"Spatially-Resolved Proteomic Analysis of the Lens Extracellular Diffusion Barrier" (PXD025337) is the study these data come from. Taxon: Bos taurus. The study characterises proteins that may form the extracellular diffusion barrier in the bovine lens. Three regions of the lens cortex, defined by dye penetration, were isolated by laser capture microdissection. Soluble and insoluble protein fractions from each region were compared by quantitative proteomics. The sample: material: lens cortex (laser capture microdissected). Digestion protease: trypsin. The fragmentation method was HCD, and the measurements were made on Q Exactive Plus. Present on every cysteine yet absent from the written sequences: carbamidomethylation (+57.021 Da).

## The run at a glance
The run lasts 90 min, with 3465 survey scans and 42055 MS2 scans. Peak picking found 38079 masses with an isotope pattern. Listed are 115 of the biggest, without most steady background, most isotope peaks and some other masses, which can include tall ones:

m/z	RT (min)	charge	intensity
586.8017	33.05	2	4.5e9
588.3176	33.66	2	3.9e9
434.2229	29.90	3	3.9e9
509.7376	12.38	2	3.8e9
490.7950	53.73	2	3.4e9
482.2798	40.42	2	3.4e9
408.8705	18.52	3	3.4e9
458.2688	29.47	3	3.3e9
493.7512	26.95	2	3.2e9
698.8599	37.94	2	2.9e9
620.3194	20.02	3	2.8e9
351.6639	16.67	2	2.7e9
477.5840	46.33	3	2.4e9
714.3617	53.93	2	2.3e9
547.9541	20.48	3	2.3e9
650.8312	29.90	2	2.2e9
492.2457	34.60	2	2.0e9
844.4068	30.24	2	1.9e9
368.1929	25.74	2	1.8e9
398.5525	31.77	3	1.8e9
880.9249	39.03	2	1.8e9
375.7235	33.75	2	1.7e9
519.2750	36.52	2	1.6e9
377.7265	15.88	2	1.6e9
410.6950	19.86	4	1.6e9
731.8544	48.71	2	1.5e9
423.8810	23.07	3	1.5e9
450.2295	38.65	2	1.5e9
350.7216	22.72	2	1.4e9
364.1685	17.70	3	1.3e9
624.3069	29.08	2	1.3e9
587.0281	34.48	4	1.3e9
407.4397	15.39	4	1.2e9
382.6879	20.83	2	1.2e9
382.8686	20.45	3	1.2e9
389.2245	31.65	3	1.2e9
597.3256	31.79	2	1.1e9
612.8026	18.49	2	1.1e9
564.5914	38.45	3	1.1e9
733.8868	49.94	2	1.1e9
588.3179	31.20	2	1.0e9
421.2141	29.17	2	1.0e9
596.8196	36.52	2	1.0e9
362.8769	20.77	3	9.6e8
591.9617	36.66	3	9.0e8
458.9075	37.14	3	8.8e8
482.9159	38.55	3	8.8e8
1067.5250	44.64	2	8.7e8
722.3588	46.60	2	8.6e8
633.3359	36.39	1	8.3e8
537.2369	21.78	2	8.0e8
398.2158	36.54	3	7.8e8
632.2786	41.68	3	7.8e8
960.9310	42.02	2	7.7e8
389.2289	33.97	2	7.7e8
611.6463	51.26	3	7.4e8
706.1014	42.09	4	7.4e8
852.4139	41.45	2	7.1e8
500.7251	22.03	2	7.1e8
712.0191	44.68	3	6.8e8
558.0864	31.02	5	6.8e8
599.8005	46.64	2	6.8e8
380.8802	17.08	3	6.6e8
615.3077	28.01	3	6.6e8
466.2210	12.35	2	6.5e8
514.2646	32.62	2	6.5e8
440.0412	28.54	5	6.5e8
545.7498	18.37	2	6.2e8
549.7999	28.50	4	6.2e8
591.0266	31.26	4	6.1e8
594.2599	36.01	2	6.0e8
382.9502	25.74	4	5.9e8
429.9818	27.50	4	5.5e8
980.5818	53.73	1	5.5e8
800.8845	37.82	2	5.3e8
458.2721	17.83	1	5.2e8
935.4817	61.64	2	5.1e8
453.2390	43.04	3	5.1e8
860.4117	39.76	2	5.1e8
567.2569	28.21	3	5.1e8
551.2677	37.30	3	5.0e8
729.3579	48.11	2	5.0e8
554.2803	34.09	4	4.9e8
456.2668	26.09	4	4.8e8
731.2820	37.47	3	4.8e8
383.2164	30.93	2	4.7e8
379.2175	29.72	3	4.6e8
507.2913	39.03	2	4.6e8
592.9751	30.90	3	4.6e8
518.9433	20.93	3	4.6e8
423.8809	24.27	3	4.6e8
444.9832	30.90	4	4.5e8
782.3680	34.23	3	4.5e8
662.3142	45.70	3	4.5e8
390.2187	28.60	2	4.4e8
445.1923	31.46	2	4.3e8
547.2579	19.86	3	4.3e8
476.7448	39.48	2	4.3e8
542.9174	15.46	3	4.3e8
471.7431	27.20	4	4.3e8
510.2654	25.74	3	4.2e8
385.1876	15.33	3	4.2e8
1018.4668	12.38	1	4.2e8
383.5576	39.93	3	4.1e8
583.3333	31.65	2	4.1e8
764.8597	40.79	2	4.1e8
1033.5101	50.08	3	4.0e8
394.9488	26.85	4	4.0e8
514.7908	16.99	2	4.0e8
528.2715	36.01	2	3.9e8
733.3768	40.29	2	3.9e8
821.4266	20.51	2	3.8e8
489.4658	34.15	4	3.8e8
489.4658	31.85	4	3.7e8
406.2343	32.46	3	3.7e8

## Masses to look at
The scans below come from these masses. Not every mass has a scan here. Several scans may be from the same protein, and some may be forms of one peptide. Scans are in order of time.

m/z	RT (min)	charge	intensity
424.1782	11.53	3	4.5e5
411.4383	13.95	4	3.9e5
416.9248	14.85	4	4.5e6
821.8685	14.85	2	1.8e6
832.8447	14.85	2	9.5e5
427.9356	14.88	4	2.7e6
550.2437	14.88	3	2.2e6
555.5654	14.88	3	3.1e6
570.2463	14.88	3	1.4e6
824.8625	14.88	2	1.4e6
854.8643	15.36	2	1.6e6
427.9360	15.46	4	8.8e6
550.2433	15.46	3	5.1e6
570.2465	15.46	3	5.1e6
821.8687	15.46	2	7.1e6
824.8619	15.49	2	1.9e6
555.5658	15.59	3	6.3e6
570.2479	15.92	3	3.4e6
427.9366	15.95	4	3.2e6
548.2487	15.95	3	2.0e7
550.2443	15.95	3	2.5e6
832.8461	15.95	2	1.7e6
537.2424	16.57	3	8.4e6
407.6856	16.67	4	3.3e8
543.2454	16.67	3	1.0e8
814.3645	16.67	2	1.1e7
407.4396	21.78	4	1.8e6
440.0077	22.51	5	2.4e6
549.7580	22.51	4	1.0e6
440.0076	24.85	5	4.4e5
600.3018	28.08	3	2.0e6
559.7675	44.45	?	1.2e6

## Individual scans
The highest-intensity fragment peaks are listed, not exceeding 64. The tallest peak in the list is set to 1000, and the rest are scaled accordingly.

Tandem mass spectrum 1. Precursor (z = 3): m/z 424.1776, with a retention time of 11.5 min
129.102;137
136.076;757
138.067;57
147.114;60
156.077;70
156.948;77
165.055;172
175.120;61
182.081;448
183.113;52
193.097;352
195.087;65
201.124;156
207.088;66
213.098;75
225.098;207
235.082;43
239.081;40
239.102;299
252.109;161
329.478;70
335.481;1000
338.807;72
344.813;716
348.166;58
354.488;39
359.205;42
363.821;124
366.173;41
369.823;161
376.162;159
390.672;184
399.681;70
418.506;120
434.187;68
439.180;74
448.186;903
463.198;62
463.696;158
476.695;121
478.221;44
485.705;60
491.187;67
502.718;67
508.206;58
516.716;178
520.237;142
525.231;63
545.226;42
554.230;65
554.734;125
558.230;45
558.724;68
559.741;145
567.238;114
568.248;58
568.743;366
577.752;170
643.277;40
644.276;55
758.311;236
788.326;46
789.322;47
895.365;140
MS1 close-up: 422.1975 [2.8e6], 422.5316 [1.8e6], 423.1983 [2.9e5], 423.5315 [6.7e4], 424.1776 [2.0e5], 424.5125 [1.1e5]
Peak annotations:
182.081,y1
239.102,y2
376.162,y3
491.187,y4
567.238,y9 2+
252.109,b2
390.672,b6 2+
895.365,b7
448.186,b7 2+
516.716,b8 2+
545.226,b9 2+
558.230,y9-H2O 2+
558.724,y9-NH3 2+
235.082,b2-NH3
439.180,b7-H2O 2+
508.206,b8-NH3 2+
418.506,precursor-NH3 3+
136.076,imm. Y
Interpretation: HNERQDDHGY (confident)
Source protein: Alpha-crystallin A chain (CRYAA, P02470)

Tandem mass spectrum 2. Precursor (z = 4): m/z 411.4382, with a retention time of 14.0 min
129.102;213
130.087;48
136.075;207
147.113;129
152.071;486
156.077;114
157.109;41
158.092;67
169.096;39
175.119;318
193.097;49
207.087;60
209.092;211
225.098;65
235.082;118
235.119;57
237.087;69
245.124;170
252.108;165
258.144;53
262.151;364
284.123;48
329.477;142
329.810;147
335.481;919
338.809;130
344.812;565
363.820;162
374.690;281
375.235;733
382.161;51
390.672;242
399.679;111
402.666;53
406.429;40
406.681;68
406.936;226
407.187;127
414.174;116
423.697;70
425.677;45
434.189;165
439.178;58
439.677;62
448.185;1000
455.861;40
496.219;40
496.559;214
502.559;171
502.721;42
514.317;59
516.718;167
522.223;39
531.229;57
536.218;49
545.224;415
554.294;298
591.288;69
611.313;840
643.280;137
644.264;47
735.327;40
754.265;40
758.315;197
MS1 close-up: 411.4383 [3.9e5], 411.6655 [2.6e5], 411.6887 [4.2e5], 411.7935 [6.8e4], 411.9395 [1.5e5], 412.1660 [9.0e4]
Peak annotations: none made
Interpretation: none found

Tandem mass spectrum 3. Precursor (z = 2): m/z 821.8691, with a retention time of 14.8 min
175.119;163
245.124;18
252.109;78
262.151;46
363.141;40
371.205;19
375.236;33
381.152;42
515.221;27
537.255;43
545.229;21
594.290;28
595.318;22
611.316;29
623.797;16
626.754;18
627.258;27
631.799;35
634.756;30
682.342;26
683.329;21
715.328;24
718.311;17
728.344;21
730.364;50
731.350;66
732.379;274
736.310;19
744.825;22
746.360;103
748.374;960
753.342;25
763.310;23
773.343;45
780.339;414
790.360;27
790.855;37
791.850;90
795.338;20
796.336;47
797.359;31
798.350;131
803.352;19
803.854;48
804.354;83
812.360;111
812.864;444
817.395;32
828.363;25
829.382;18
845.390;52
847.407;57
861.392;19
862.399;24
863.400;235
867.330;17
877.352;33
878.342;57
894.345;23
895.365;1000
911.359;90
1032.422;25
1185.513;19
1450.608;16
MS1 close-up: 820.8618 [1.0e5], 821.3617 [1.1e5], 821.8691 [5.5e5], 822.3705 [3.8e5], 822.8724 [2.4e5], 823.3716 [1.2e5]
Peak annotations: none made
Interpretation: no confident match

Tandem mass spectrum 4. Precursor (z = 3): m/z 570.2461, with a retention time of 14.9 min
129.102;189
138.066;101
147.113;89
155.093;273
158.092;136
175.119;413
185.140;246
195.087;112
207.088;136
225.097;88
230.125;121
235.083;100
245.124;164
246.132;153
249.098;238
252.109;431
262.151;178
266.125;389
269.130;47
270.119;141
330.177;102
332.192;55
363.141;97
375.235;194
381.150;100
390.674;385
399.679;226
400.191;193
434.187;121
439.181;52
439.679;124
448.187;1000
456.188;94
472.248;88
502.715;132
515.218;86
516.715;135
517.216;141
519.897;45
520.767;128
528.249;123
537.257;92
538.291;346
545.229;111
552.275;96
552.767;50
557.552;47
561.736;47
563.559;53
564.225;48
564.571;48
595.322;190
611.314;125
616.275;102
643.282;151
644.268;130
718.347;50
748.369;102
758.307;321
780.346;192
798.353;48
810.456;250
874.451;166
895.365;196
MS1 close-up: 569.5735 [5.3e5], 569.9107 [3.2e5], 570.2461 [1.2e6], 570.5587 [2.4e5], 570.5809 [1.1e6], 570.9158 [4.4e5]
Peak annotations:
175.119,y1
262.151,y2
375.235,y3
252.109,b2
381.150,b3
537.257,b4
269.130,b4 2+
390.674,b6 2+
895.365,b7
448.187,b7 2+
516.715,b8 2+
545.229,b9 2+
158.092,y1-NH3
245.124,y2-NH3
235.083,b2-NH3
363.141,b3-H2O
439.181,b7-H2O 2+
195.087,int HG
400.191,int NER
515.218,int RQDD
528.249,int NERQ
439.679,b7-H2O 2+ 13C
517.216,b8 2+ 13C
Interpretation: HNERQDDHGY(+79.97)ISR picked at isotope +2 (fairly confident)
Source protein: Alpha-crystallin A chain (CRYAA, P02470)

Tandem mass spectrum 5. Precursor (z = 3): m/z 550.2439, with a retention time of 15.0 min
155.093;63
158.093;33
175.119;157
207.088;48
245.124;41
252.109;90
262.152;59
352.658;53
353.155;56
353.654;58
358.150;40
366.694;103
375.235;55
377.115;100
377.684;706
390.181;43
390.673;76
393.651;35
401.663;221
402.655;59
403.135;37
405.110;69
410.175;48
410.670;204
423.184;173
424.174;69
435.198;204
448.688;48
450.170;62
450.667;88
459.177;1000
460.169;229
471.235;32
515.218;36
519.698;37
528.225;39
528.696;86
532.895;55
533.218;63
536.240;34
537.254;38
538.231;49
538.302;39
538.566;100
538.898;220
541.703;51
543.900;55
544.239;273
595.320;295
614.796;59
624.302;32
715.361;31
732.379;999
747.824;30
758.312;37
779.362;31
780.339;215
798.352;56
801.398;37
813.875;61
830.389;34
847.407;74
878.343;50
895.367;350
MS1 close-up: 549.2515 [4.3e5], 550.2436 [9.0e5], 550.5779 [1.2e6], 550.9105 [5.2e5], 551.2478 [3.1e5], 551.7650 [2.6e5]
Peak annotations:
175.119,y1
262.152,y2
375.235,y3
538.302,y4
595.320,y5
732.379,y6
366.694,y6 2+
847.407,y7
252.109,b2
403.135,b3
401.663,b6 2+
459.177,b7 2+
158.093,y1-NH3
245.124,y2-NH3
614.796,y10-H2O 2+
747.824,y12-NH3 2+
450.170,b7-H2O 2+
450.667,b7-NH3 2+
544.239,precursor-H2O 3+
358.150,int HGY
471.235,int HGYI
515.218,int RQDD
Interpretation: HNERQDDHGYISR plus a sodium ion in place of a proton (+21.982 Da), site not determined (fairly confident)
Source protein: Alpha-crystallin A chain (CRYAA, P02470)

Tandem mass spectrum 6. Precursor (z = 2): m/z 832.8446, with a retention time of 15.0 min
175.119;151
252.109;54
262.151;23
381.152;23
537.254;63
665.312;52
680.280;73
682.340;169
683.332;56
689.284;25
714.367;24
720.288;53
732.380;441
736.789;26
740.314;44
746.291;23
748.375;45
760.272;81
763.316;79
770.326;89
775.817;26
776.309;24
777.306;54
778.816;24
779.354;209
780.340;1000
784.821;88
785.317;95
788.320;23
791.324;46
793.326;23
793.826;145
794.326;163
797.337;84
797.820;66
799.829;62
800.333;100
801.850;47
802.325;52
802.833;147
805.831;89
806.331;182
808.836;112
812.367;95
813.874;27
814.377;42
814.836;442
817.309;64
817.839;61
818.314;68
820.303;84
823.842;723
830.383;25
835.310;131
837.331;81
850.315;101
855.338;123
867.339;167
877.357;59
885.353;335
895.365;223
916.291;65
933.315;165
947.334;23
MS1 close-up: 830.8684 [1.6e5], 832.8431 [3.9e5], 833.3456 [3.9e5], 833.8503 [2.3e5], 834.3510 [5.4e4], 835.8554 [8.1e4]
Relative to scan 5, the neutral mass is about 15.96 Da heavier. The peaks in common include that scan's b2, y1, y2 and y6.
Peak annotations:
175.119,y1
262.151,y2
732.380,y6
885.353,y7
252.109,b2
381.152,b3
537.254,b4
665.312,b5
780.340,b6
933.315,b7
714.367,y6-H2O
867.339,y7-H2O
763.316,b6-NH3
916.291,b7-NH3
736.789,b12-H2O 2+
823.842,precursor-H2O 2+
Interpretation: HNERQDDHGYISR + a calcium ion in place of two protons (+37.947 Da) (site open) (fairly confident)
Source protein: Alpha-crystallin A chain (CRYAA, P02470)

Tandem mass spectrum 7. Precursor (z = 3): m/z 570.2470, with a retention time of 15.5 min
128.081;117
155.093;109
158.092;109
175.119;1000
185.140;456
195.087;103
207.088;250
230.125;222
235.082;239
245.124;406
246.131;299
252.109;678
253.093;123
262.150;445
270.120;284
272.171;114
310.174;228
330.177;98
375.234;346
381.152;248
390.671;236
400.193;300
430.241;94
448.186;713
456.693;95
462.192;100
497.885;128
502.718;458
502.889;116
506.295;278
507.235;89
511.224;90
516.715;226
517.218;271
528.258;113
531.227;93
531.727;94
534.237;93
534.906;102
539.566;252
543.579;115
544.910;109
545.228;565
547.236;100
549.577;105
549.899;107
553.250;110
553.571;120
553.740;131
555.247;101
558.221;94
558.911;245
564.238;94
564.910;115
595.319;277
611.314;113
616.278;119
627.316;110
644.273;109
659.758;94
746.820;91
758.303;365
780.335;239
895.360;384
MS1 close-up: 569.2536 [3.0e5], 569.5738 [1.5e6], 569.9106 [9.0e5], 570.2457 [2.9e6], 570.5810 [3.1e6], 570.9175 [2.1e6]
Peak annotations:
175.119,y1
262.150,y2
375.234,y3
252.109,b2
381.152,b3
780.335,b6
390.671,b6 2+
895.360,b7
448.186,b7 2+
516.715,b8 2+
545.228,b9 2+
158.092,y1-NH3
245.124,y2-NH3
235.082,b2-NH3
195.087,int HG
253.093,int DH
400.193,int NER
517.218,b8 2+ 13C
Interpretation: HNERQDDHGY(+79.97)ISR picked at isotope +2 (fairly confident)
Source protein: Alpha-crystallin A chain (CRYAA, P02470)

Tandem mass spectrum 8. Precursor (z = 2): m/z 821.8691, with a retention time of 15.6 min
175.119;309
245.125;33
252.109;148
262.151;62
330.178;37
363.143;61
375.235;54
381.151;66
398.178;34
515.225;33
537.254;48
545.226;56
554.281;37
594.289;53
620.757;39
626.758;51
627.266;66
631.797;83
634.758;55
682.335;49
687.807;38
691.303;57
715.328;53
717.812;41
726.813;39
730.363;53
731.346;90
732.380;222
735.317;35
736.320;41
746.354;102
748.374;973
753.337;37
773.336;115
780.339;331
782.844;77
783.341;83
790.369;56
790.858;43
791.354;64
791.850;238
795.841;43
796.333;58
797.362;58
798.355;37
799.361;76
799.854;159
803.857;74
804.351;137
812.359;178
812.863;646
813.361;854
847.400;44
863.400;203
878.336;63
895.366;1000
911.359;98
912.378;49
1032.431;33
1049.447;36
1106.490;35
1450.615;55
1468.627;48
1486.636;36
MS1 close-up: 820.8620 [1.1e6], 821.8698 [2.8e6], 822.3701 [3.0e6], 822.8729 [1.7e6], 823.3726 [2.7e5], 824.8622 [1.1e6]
Peak annotations: none made
Interpretation: unknown

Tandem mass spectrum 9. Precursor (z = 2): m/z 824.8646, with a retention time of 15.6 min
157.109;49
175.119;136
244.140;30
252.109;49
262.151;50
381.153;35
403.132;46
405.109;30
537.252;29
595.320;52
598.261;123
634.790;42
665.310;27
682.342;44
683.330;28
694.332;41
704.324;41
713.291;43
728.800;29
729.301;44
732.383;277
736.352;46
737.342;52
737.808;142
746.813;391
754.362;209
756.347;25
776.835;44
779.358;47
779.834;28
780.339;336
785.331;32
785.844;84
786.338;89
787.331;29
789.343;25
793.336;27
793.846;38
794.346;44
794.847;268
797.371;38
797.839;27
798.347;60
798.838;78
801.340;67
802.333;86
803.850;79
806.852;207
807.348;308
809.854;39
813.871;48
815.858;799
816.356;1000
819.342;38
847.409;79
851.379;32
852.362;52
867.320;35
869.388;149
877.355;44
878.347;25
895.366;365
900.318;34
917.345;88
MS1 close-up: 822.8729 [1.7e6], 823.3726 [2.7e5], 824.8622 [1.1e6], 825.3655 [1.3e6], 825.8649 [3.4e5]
The same neutral mass as scan 5, at another charge. A modification may sit on another residue here, which would move the fragments between the two sites. The peaks in common include that scan's b2, y1, y2, y5 and y6.
Peak annotations:
175.119,y1
262.151,y2
595.320,y5
732.383,y6
869.388,y7
634.790,y10 2+
252.109,b2
381.153,b3
537.252,b4
665.310,b5
780.339,b6
917.345,b7
737.808,b12 2+
157.109,y1-H2O
244.140,y2-H2O
851.379,y7-H2O
852.362,y7-NH3
900.318,b7-NH3
728.800,b12-H2O 2+
729.301,b12-NH3 2+
815.858,precursor-H2O 2+
816.356,precursor-NH3 2+
Interpretation: HNERQDDHGYISR + a sodium ion in place of a proton (+21.982 Da) (site open) (fairly confident)
Source protein: Alpha-crystallin A chain (CRYAA, P02470)

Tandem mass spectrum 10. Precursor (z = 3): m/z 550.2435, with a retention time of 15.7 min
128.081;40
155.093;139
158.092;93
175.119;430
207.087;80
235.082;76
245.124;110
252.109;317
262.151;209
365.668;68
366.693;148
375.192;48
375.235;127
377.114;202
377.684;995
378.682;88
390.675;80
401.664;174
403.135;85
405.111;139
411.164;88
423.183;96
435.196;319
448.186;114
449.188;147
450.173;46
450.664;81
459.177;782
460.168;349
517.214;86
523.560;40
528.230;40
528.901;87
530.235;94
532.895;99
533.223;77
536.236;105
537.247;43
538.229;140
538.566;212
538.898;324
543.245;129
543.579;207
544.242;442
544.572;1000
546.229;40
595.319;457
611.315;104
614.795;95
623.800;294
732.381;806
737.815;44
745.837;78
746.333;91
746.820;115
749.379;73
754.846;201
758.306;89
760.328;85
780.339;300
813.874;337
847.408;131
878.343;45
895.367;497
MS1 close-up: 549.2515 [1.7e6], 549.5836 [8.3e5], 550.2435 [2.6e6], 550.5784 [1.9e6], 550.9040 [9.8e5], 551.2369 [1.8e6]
Same precursor as scan 5. A modification may sit on another residue here, which would move the fragments between the two sites. Recurring here: scan 5's b2, b7 2+, y1, y2, y3, y5, y6 and y6 2+.
Peak annotations:
175.119,y1
262.151,y2
375.235,y3
595.319,y5
732.381,y6
366.693,y6 2+
435.196,y7 2+
252.109,b2
537.247,b4
780.339,b6
390.675,b6 2+
459.177,b7 2+
158.092,y1-NH3
245.124,y2-NH3
235.082,b2-NH3
450.173,b7-H2O 2+
450.664,b7-NH3 2+
544.242,precursor-H2O 3+
544.572,precursor-NH3 3+
Interpretation: HNERQDDHGYISR with a sodium ion in place of a proton (+21.982 Da); the site is not settled (fairly confident)
Source protein: Alpha-crystallin A chain (CRYAA, P02470)

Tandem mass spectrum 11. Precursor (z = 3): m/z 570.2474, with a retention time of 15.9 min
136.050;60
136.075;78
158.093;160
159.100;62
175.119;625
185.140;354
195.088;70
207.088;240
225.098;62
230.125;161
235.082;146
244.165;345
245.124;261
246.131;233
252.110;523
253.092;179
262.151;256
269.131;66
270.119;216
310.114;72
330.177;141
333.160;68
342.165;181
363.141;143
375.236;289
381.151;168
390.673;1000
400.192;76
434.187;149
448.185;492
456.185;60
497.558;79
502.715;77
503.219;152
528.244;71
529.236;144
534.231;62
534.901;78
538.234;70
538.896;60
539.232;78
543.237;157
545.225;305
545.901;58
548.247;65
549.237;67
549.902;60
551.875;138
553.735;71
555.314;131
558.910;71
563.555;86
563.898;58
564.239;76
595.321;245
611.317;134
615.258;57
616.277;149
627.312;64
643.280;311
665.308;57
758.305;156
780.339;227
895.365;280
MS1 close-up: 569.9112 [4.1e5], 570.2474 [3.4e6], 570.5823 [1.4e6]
Peak annotations:
175.119,y1
262.151,y2
375.236,y3
252.110,b2
381.151,b3
269.131,b4 2+
665.308,b5
333.160,b5 2+
780.339,b6
390.673,b6 2+
895.365,b7
448.185,b7 2+
545.225,b9 2+
158.093,y1-NH3
245.124,y2-NH3
235.082,b2-NH3
363.141,b3-H2O
563.898,precursor-NH3 3+
195.088,int HG
225.098,int DH-CO
253.092,int DH
310.114,int DHG
400.192,int NER
529.236,int ERQD
136.075,imm. Y
Interpretation: HNERQDDHGY(+79.97)ISR picked at isotope +2 (tentative)
Source protein: Alpha-crystallin A chain (CRYAA, P02470), if the peptide is right

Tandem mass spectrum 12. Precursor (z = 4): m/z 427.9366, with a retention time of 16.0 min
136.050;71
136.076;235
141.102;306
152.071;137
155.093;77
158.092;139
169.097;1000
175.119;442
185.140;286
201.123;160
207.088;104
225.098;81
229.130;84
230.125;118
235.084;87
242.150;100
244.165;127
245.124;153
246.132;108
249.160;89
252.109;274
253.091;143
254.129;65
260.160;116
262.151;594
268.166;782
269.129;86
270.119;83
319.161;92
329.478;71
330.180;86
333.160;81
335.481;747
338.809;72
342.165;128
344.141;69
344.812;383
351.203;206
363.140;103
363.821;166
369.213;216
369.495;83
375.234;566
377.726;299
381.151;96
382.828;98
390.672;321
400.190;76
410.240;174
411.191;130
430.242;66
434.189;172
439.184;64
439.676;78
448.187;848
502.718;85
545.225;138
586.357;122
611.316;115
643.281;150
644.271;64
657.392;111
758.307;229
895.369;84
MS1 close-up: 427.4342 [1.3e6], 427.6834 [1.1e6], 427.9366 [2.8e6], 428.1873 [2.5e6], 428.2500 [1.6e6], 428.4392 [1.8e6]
Peak annotations:
175.119,y1
262.151,y2
375.234,y3
252.109,b2
381.151,b3
269.129,b4 2+
333.160,b5 2+
390.672,b6 2+
895.369,b7
448.187,b7 2+
344.812,b8 3+
545.225,b9 2+
363.821,b9 3+
158.092,y1-NH3
245.124,y2-NH3
235.084,b2-NH3
363.140,b3-H2O
439.184,b7-H2O 2+
439.676,b7-NH3 2+
136.076,imm. Y
Interpretation: HNERQDDHGY(+79.97)ISR picked at isotope +2 (fairly confident)
Source protein: Alpha-crystallin A chain (CRYAA, P02470)

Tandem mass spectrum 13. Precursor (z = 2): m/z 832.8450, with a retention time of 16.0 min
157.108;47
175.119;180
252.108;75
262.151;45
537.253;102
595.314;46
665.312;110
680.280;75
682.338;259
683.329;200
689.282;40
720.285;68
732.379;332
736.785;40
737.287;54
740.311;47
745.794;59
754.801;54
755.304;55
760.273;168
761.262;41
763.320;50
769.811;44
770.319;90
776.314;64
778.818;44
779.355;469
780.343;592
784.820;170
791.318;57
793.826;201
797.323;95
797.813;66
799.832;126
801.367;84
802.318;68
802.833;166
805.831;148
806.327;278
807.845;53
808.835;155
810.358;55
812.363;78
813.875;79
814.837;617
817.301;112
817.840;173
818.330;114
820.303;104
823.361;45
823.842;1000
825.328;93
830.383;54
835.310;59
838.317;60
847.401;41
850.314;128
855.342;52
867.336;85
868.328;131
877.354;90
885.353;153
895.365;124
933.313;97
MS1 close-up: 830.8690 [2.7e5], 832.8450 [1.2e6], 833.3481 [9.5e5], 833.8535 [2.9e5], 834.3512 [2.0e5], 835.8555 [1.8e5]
Same precursor as scan 6. Recurring here: that scan's b4, b5, b6, b7, y1, y2, y6 and y7.
Peak annotations:
175.119,y1
262.151,y2
595.314,y5
732.379,y6
885.353,y7
252.108,b2
537.253,b4
665.312,b5
780.343,b6
933.313,b7
745.794,b12 2+
157.108,y1-H2O
867.336,y7-H2O
868.328,y7-NH3
755.304,y12-H2O 2+
763.320,b6-NH3
736.785,b12-H2O 2+
823.842,precursor-H2O 2+
737.287,b12-H2O 2+ 13C
Interpretation: HNERQDDHGYISR with a calcium ion in place of two protons (+37.947 Da); the site is not settled (fairly confident)
Source protein: Alpha-crystallin A chain (CRYAA, P02470)

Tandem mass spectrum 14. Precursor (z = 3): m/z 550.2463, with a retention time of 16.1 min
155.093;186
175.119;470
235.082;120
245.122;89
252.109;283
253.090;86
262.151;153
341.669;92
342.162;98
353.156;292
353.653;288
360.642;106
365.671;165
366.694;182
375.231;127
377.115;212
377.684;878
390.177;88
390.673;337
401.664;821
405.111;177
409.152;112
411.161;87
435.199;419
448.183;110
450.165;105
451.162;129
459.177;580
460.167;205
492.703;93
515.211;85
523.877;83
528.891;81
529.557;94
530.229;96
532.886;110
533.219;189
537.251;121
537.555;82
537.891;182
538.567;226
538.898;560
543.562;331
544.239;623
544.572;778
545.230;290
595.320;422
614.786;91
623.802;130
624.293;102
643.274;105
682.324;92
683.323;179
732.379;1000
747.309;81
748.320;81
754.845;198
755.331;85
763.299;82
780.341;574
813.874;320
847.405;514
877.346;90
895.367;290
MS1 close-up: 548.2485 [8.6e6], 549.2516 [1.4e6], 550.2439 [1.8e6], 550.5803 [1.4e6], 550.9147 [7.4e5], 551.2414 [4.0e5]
Same neutral mass as scan 9, in a different charge state and at about the same time. Shared peaks include that scan's b2, b4, b6, y1, y2, y5 and y6.
Peak annotations:
175.119,y1
262.151,y2
375.231,y3
595.320,y5
732.379,y6
366.694,y6 2+
435.199,y7 2+
252.109,b2
537.251,b4
780.341,b6
390.673,b6 2+
459.177,b7 2+
245.122,y2-NH3
235.082,b2-NH3
353.156,a3
544.239,precursor-H2O 3+
544.572,precursor-NH3 3+
Interpretation: HNERQDDHGYISR and a sodium ion in place of a proton (+21.982 Da), position not fixed by the fragments (fairly confident)
Source protein: Alpha-crystallin A chain (CRYAA, P02470)

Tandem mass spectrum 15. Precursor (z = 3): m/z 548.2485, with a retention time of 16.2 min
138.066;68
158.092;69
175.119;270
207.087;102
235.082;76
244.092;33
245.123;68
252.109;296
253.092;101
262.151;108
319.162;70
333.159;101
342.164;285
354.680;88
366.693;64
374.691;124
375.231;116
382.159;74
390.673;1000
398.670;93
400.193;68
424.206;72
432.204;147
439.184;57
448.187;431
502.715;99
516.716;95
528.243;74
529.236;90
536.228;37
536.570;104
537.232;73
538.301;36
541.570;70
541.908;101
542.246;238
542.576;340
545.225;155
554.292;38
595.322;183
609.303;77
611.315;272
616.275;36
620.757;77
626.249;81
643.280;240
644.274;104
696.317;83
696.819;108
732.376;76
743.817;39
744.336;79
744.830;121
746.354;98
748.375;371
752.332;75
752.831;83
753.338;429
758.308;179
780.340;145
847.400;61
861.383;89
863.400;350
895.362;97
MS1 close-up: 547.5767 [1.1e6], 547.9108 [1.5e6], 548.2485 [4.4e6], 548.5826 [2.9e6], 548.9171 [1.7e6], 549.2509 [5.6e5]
Peak annotations: none made
Interpretation: unassigned

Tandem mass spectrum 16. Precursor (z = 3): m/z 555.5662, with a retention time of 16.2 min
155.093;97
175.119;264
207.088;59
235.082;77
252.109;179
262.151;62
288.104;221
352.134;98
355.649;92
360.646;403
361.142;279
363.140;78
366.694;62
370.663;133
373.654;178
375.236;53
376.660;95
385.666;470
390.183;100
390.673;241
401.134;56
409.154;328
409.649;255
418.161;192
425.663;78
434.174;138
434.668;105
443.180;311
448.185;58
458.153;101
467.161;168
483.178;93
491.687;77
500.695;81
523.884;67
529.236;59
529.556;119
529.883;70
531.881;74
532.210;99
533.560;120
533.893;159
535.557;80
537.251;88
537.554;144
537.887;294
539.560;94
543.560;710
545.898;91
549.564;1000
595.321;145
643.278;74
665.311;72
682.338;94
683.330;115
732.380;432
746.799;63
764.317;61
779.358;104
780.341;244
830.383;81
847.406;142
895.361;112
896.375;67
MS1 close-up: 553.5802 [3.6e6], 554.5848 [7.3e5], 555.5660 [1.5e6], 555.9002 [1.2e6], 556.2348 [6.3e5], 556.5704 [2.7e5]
The same neutral mass as scan 13, in a different charge state and at about the same time. Shared peaks include that scan's b2, b4, b5, b6, y1, y2, y5 and y6.
Peak annotations:
175.119,y1
262.151,y2
375.236,y3
595.321,y5
732.380,y6
366.694,y6 2+
443.180,y7 2+
500.695,y8 2+
764.317,y12 2+
252.109,b2
537.251,b4
665.311,b5
780.341,b6
390.673,b6 2+
467.161,b7 2+
434.174,y7-H2O 2+
434.668,y7-NH3 2+
491.687,y8-H2O 2+
235.082,b2-NH3
363.140,b3-H2O
458.153,b7-H2O 2+
549.564,precursor-H2O 3+
529.236,int ERQD
Interpretation: HNERQDDHGYISR, carrying a calcium ion in place of two protons (+37.947 Da) at an undetermined site (fairly confident)
Source protein: Alpha-crystallin A chain (CRYAA, P02470)

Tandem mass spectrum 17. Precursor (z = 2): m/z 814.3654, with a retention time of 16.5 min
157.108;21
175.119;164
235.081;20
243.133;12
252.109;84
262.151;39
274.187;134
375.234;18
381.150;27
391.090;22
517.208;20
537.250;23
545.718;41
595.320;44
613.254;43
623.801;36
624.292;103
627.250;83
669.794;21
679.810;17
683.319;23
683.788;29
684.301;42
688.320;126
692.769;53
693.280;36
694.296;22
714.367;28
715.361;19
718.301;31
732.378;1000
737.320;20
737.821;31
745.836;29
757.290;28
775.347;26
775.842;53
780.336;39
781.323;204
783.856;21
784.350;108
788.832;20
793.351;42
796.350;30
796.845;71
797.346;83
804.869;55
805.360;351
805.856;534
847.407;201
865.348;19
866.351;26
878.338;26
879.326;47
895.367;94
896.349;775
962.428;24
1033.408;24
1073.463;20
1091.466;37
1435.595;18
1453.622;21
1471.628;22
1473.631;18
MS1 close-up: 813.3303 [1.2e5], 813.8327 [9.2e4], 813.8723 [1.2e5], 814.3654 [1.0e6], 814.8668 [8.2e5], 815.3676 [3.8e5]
Relative to scan 10, the neutral mass is about 20.99 Da lighter. Recurring here: that scan's b2, b4, y1, y2, y3, y5 and y6.
Peak annotations:
175.119,y1
262.151,y2
375.234,y3
595.320,y5
732.378,y6
847.407,y7
962.428,y8
1091.466,y9
624.292,y10 2+
745.836,y12 2+
252.109,b2
381.150,b3
537.250,b4
781.323,b6
896.349,b7
1033.408,b8
517.208,b8 2+
545.718,b9 2+
627.250,b10 2+
683.788,b11 2+
1453.622,b12
157.108,y1-H2O
714.367,y6-H2O
1073.463,y9-H2O
679.810,y11-H2O 2+
1473.631,y12-NH3
737.320,y12-NH3 2+
235.081,b2-NH3
878.338,b7-H2O
879.326,b7-NH3
1435.595,b12-H2O
718.301,b12-H2O 2+
805.360,precursor-H2O 2+
805.856,precursor-NH3 2+
737.821,y12-NH3 2+ 13C
Interpretation: HNERQ(+0.98)DDHGYISR (confident)
Source protein: Alpha-crystallin A chain (CRYAA, P02470)

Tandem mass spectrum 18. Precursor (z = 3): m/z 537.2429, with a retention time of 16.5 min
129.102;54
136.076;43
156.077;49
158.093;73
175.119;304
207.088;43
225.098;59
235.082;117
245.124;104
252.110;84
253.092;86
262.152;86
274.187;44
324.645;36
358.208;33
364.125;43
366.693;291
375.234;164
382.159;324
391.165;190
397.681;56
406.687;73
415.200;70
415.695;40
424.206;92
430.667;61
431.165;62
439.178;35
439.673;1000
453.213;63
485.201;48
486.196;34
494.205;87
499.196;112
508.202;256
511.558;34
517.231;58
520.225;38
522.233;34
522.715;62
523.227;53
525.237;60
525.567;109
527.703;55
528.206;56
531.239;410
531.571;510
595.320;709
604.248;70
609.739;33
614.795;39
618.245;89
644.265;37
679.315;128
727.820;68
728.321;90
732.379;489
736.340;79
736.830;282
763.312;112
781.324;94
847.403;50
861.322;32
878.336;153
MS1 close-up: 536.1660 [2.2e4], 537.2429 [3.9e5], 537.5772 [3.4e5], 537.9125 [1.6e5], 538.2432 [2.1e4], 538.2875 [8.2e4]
Relative to scan 17, the neutral mass is about 18.01 Da lighter. Shared peaks include that scan's y1, y2, y3, y5, y6 and y7. Shifted by that mass, divided by the ion's charge: scan 17's b6 to 763.312, b7 to 878.336, b8 2+ to 508.202, b10 2+ to 618.245, y12 2+ to 736.830.
Peak annotations:
175.119,y1
262.152,y2
375.234,y3
595.320,y5
732.379,y6
366.693,y6 2+
847.403,y7
424.206,y7 2+
736.830,y12 2+
235.082,b2
364.125,b3
520.225,b4
324.645,b5 2+
763.312,b6
382.159,b6 2+
878.336,b7
439.673,b7 2+
508.202,b8 2+
618.245,b10 2+
158.093,y1-NH3
245.124,y2-NH3
358.208,y3-NH3
415.200,y7-H2O 2+
415.695,y7-NH3 2+
614.795,y10-H2O 2+
679.315,y11-H2O 2+
727.820,y12-H2O 2+
728.321,y12-NH3 2+
430.667,b7-H2O 2+
499.196,b8-H2O 2+
527.703,b9-H2O 2+
207.088,a2
531.239,precursor-H2O 3+
531.571,precursor-NH3 3+
225.098,int DH-CO
253.092,int DH
136.076,imm. Y
431.165,b7-H2O 2+ 13C
528.206,b9-H2O 2+ 13C
Interpretation: HN(-17.03)ERQDDHGYISR (leaning); or HNERQ(-17.03)DDHGYISR (doubtful)
The site of the modification is ambiguous.
Source protein: Alpha-crystallin A chain (CRYAA, P02470), if the peptide is right

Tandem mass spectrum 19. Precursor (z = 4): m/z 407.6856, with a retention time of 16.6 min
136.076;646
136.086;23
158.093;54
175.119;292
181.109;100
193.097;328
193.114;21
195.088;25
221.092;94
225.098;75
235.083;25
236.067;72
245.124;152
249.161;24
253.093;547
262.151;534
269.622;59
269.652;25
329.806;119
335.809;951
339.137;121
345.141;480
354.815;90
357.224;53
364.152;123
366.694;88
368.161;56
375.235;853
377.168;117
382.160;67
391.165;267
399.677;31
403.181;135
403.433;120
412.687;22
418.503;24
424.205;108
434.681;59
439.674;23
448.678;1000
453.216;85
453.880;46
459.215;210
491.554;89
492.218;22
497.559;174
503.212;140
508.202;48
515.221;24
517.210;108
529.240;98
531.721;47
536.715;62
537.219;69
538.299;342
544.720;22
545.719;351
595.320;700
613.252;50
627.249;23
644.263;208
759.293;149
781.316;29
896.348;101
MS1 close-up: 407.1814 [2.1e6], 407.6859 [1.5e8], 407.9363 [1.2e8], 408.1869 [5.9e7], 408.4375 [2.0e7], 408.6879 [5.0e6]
The same neutral mass as scan 17, in a different charge state and at about the same time. A modification may sit on another residue here, which would move the fragments between the two sites. Recurring here: scan 17's b7, b8 2+, b9 2+, b10 2+, y1, y2, y3 and y5.
Peak annotations:
175.119,y1
262.151,y2
375.235,y3
538.299,y4
269.652,y4 2+
595.320,y5
366.694,y6 2+
424.205,y7 2+
459.215,y11 3+
497.559,y12 3+
253.093,b2
269.622,b4 2+
781.316,b6
391.165,b6 2+
896.348,b7
448.678,b7 2+
517.210,b8 2+
345.141,b8 3+
545.719,b9 2+
364.152,b9 3+
627.249,b10 2+
418.503,b10 3+
158.093,y1-NH3
245.124,y2-NH3
357.224,y3-H2O
235.083,b2-H2O
236.067,b2-NH3
382.160,b6-H2O 2+
439.674,b7-H2O 2+
508.202,b8-H2O 2+
536.715,b9-H2O 2+
225.098,a2
403.181,precursor-H2O 4+
403.433,precursor-NH3 4+
193.097,int GY-CO
195.088,int HG
221.092,int GY
515.221,int RQDD
529.240,int N(+0.98)ERQ
136.076,imm. Y
537.219,b9-H2O 2+ 13C
Interpretation: HN(+0.98)ERQDDHGYISR (fairly confident)
Source protein: Alpha-crystallin A chain (CRYAA, P02470)

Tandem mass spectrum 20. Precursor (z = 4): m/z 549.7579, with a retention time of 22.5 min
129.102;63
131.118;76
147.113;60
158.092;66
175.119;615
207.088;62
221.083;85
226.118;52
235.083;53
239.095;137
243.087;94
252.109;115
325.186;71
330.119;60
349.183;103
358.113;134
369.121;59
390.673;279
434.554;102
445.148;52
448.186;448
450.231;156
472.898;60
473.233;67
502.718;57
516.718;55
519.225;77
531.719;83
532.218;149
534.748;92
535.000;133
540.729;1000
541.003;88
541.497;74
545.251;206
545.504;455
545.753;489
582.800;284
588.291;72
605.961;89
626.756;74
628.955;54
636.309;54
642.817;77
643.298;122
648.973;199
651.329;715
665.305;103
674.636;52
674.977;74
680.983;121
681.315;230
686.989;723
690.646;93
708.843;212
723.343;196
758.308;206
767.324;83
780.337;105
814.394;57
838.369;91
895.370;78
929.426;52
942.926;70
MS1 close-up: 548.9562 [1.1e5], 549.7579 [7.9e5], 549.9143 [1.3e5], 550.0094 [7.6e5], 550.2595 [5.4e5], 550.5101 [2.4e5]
Relative to scan 1, this peptide measures about 925.49 Da heavier. Shared peaks include that scan's b2, b6 2+, b7, b7 2+ and b8 2+.
Peak annotations:
175.119,y1
588.291,y4
582.800,y9 2+
651.329,y10 2+
434.554,y10 3+
708.843,y11 2+
472.898,y11 3+
605.961,y14 3+
648.973,y15 3+
686.989,y16 3+
252.109,b2
665.305,b5
780.337,b6
390.673,b6 2+
895.370,b7
448.186,b7 2+
516.718,b8 2+
626.756,b10 2+
942.926,b15 2+
628.955,b15 3+
674.636,b16 3+
158.092,y1-NH3
814.394,y6-NH3
642.817,y10-NH3 2+
235.083,b2-NH3
545.251,precursor-H2O 4+
545.504,precursor-NH3 4+
473.233,y11 3+ 13C
545.753,precursor-NH3 4+ 13C
Interpretation: HNERQDDHGYISREFHR (confident)
Source protein: Alpha-crystallin A chain (CRYAA, P02470)

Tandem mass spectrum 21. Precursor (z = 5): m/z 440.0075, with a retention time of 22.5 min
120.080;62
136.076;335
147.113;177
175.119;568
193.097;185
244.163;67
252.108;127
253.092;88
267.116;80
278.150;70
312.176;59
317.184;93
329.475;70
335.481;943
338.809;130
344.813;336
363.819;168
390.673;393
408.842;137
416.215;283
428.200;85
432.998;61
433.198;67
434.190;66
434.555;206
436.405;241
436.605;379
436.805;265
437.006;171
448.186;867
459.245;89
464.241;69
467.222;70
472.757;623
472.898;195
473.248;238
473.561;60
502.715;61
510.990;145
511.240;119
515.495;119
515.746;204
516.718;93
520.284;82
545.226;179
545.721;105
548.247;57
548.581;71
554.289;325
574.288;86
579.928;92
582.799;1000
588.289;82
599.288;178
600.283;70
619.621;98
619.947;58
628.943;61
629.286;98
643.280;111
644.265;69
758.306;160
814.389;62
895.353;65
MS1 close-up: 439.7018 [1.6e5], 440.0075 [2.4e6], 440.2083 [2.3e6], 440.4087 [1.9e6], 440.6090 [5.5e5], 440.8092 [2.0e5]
The same neutral mass as scan 20, at another charge and at about the same time. The peaks in common include that scan's b6 2+, b7 2+, b8 2+, y1, y4, y9 2+, y10 3+ and y11 3+.
Peak annotations:
175.119,y1
312.176,y2
459.245,y3
588.289,y4
416.215,y6 2+
472.757,y7 2+
554.289,y8 2+
582.799,y9 2+
434.555,y10 3+
472.898,y11 3+
511.240,y12 3+
252.108,b2
390.673,b6 2+
448.186,b7 2+
516.718,b8 2+
344.813,b8 3+
545.226,b9 2+
363.819,b9 3+
579.928,b14 3+
814.389,y6-NH3
464.241,y7-NH3 2+
574.288,y9-NH3 2+
436.405,precursor-H2O 5+
436.605,precursor-NH3 5+
253.092,int DH
520.284,int YISR
120.080,imm. F
136.076,imm. Y
436.805,precursor-NH3 5+ 13C
437.006,precursor-NH3 5+ 13C2
Interpretation: HNERQDDHGYISREFHR (confident)
Source protein: Alpha-crystallin A chain (CRYAA, P02470)

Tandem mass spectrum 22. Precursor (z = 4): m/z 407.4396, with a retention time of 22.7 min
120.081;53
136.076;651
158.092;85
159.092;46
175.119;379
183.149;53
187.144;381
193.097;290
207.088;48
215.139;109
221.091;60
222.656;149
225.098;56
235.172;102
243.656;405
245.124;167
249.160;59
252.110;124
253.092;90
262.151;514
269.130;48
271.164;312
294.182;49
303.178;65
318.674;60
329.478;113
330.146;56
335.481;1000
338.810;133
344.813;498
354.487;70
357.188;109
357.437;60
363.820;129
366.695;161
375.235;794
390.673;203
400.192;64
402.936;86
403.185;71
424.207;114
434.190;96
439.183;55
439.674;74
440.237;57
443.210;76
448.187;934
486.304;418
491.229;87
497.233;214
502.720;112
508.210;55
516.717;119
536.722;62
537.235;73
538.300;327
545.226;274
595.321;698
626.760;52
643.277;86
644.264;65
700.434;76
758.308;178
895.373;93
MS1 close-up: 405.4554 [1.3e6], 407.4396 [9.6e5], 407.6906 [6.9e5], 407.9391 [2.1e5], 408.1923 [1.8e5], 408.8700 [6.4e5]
Compared with scan 19, the neutral mass is about 0.98 Da lighter. Shared peaks include that scan's y1, y2, y3, y4, y5, y6 2+ and y7 2+. Moved by the same mass, divided by the ion's charge: that scan's b2 to 252.110, b4 2+ to 269.130, b6 2+ to 390.673, b7 to 895.373, b7 2+ to 448.187.
Peak annotations:
175.119,y1
262.151,y2
375.235,y3
538.300,y4
595.321,y5
366.695,y6 2+
424.207,y7 2+
497.233,y12 3+
252.110,b2
269.130,b4 2+
390.673,b6 2+
895.373,b7
448.187,b7 2+
516.717,b8 2+
344.813,b8 3+
545.226,b9 2+
363.820,b9 3+
626.760,b10 2+
158.092,y1-NH3
245.124,y2-NH3
537.235,y9-NH3 2+
439.183,b7-H2O 2+
439.674,b7-NH3 2+
402.936,precursor-H2O 4+
403.185,precursor-NH3 4+
193.097,int GY-CO
221.091,int GY
225.098,int DH-CO
253.092,int DH
400.192,int NER
136.076,imm. Y
Interpretation: HNERQDDHGYISR (confident)
Source protein: Alpha-crystallin A chain (CRYAA, P02470)

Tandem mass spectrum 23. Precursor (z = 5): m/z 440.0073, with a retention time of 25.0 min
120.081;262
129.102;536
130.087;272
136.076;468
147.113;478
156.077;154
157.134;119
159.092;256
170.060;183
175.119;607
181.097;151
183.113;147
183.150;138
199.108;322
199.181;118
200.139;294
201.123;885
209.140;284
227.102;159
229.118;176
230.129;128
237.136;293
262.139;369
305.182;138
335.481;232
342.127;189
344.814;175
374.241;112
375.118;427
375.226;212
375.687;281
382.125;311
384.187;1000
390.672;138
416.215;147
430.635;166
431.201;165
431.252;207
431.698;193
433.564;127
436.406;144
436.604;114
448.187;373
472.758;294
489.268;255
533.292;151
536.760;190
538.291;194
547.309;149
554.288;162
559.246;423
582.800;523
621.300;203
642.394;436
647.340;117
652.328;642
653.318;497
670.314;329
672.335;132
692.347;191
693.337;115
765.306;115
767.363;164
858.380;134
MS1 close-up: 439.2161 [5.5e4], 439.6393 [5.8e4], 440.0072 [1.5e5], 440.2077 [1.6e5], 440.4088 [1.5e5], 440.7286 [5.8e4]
The same precursor as scan 21, but 2 min later. Recurring here: that scan's b6 2+, b7 2+, b8 3+, y1, y6 2+, y7 2+, y8 2+ and y9 2+.
Peak annotations:
175.119,y1
230.129,y3 2+
416.215,y6 2+
472.758,y7 2+
554.288,y8 2+
582.800,y9 2+
390.672,b6 2+
448.187,b7 2+
344.814,b8 3+
436.406,precursor-H2O 5+
436.604,precursor-NH3 5+
120.081,imm. F
136.076,imm. Y
Interpretation: HNERQDDHGYISREFHR (confident)
Source protein: Alpha-crystallin A chain (CRYAA, P02470)

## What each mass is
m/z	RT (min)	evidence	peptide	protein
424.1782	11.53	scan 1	HNERQDDHGY	CRYAA
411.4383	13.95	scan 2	unknown	-
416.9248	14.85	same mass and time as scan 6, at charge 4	HNERQDDHGYISR plus a calcium ion in place of two protons (+37.947 Da), site not determined	CRYAA
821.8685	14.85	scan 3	unknown	-
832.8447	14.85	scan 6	HNERQDDHGYISR + a calcium ion in place of two protons (+37.947 Da) (site open)	CRYAA
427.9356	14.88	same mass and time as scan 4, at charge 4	HNERQDDHGY(+79.97)ISR picked at isotope +2	CRYAA
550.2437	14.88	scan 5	HNERQDDHGYISR, carrying a sodium ion in place of a proton (+21.982 Da) at an undetermined site	CRYAA
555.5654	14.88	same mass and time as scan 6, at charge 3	HNERQDDHGYISR plus a calcium ion in place of two protons (+37.947 Da), site not determined	CRYAA
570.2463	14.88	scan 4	HNERQDDHGY(+79.97)ISR picked at isotope +2	CRYAA
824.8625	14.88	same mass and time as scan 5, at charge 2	HNERQDDHGYISR with a sodium ion in place of a proton (+21.982 Da) (unlocalised)	CRYAA
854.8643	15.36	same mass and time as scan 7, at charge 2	HNERQDDHGY(+79.97)ISR picked at isotope +2	CRYAA
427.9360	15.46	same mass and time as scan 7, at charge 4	HNERQDDHGY(+79.97)ISR picked at isotope +2	CRYAA
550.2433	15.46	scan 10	HNERQDDHGYISR with a sodium ion in place of a proton (+21.982 Da) (unlocalised)	CRYAA
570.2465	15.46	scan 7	HNERQDDHGY(+79.97)ISR picked at isotope +2	CRYAA
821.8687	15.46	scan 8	unknown	-
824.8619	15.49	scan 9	HNERQDDHGYISR, carrying a sodium ion in place of a proton (+21.982 Da) at an undetermined site	CRYAA
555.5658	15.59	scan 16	HNERQDDHGYISR, carrying a calcium ion in place of two protons (+37.947 Da) at an undetermined site	CRYAA
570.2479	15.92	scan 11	HNERQDDHGY(+79.97)ISR picked at isotope +2 (uncertain)	CRYAA, if the peptide is right
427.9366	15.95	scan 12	HNERQDDHGY(+79.97)ISR picked at isotope +2	CRYAA
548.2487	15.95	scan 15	unknown	-
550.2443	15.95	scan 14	HNERQDDHGYISR with a sodium ion in place of a proton (+21.982 Da) (unlocalised)	CRYAA
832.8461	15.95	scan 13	HNERQDDHGYISR with a calcium ion in place of two protons (+37.947 Da) (unlocalised)	CRYAA
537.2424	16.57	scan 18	HN(-17.03)ERQDDHGYISR (uncertain)	CRYAA, if the peptide is right
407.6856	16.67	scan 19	HN(+0.98)ERQDDHGYISR	CRYAA
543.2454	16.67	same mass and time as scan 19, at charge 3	HN(+0.98)ERQDDHGYISR	CRYAA
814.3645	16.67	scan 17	HNERQ(+0.98)DDHGYISR	CRYAA
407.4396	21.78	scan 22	HNERQDDHGYISR	CRYAA
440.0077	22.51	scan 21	HNERQDDHGYISREFHR	CRYAA
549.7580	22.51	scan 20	HNERQDDHGYISREFHR	CRYAA
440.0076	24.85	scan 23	HNERQDDHGYISREFHR	CRYAA
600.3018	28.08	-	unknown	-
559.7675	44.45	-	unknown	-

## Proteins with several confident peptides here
- Scans 1, 4, 5, 6, 7, 9, 10, 12, 13, 14, 16, 17, 19, 20, 21, 22 and 23: 3 peptides of Alpha-crystallin A chain (CRYAA, P02470). These scans cover residues 100-116 of its 173 residues. Scans 11 and 18 may belong here too.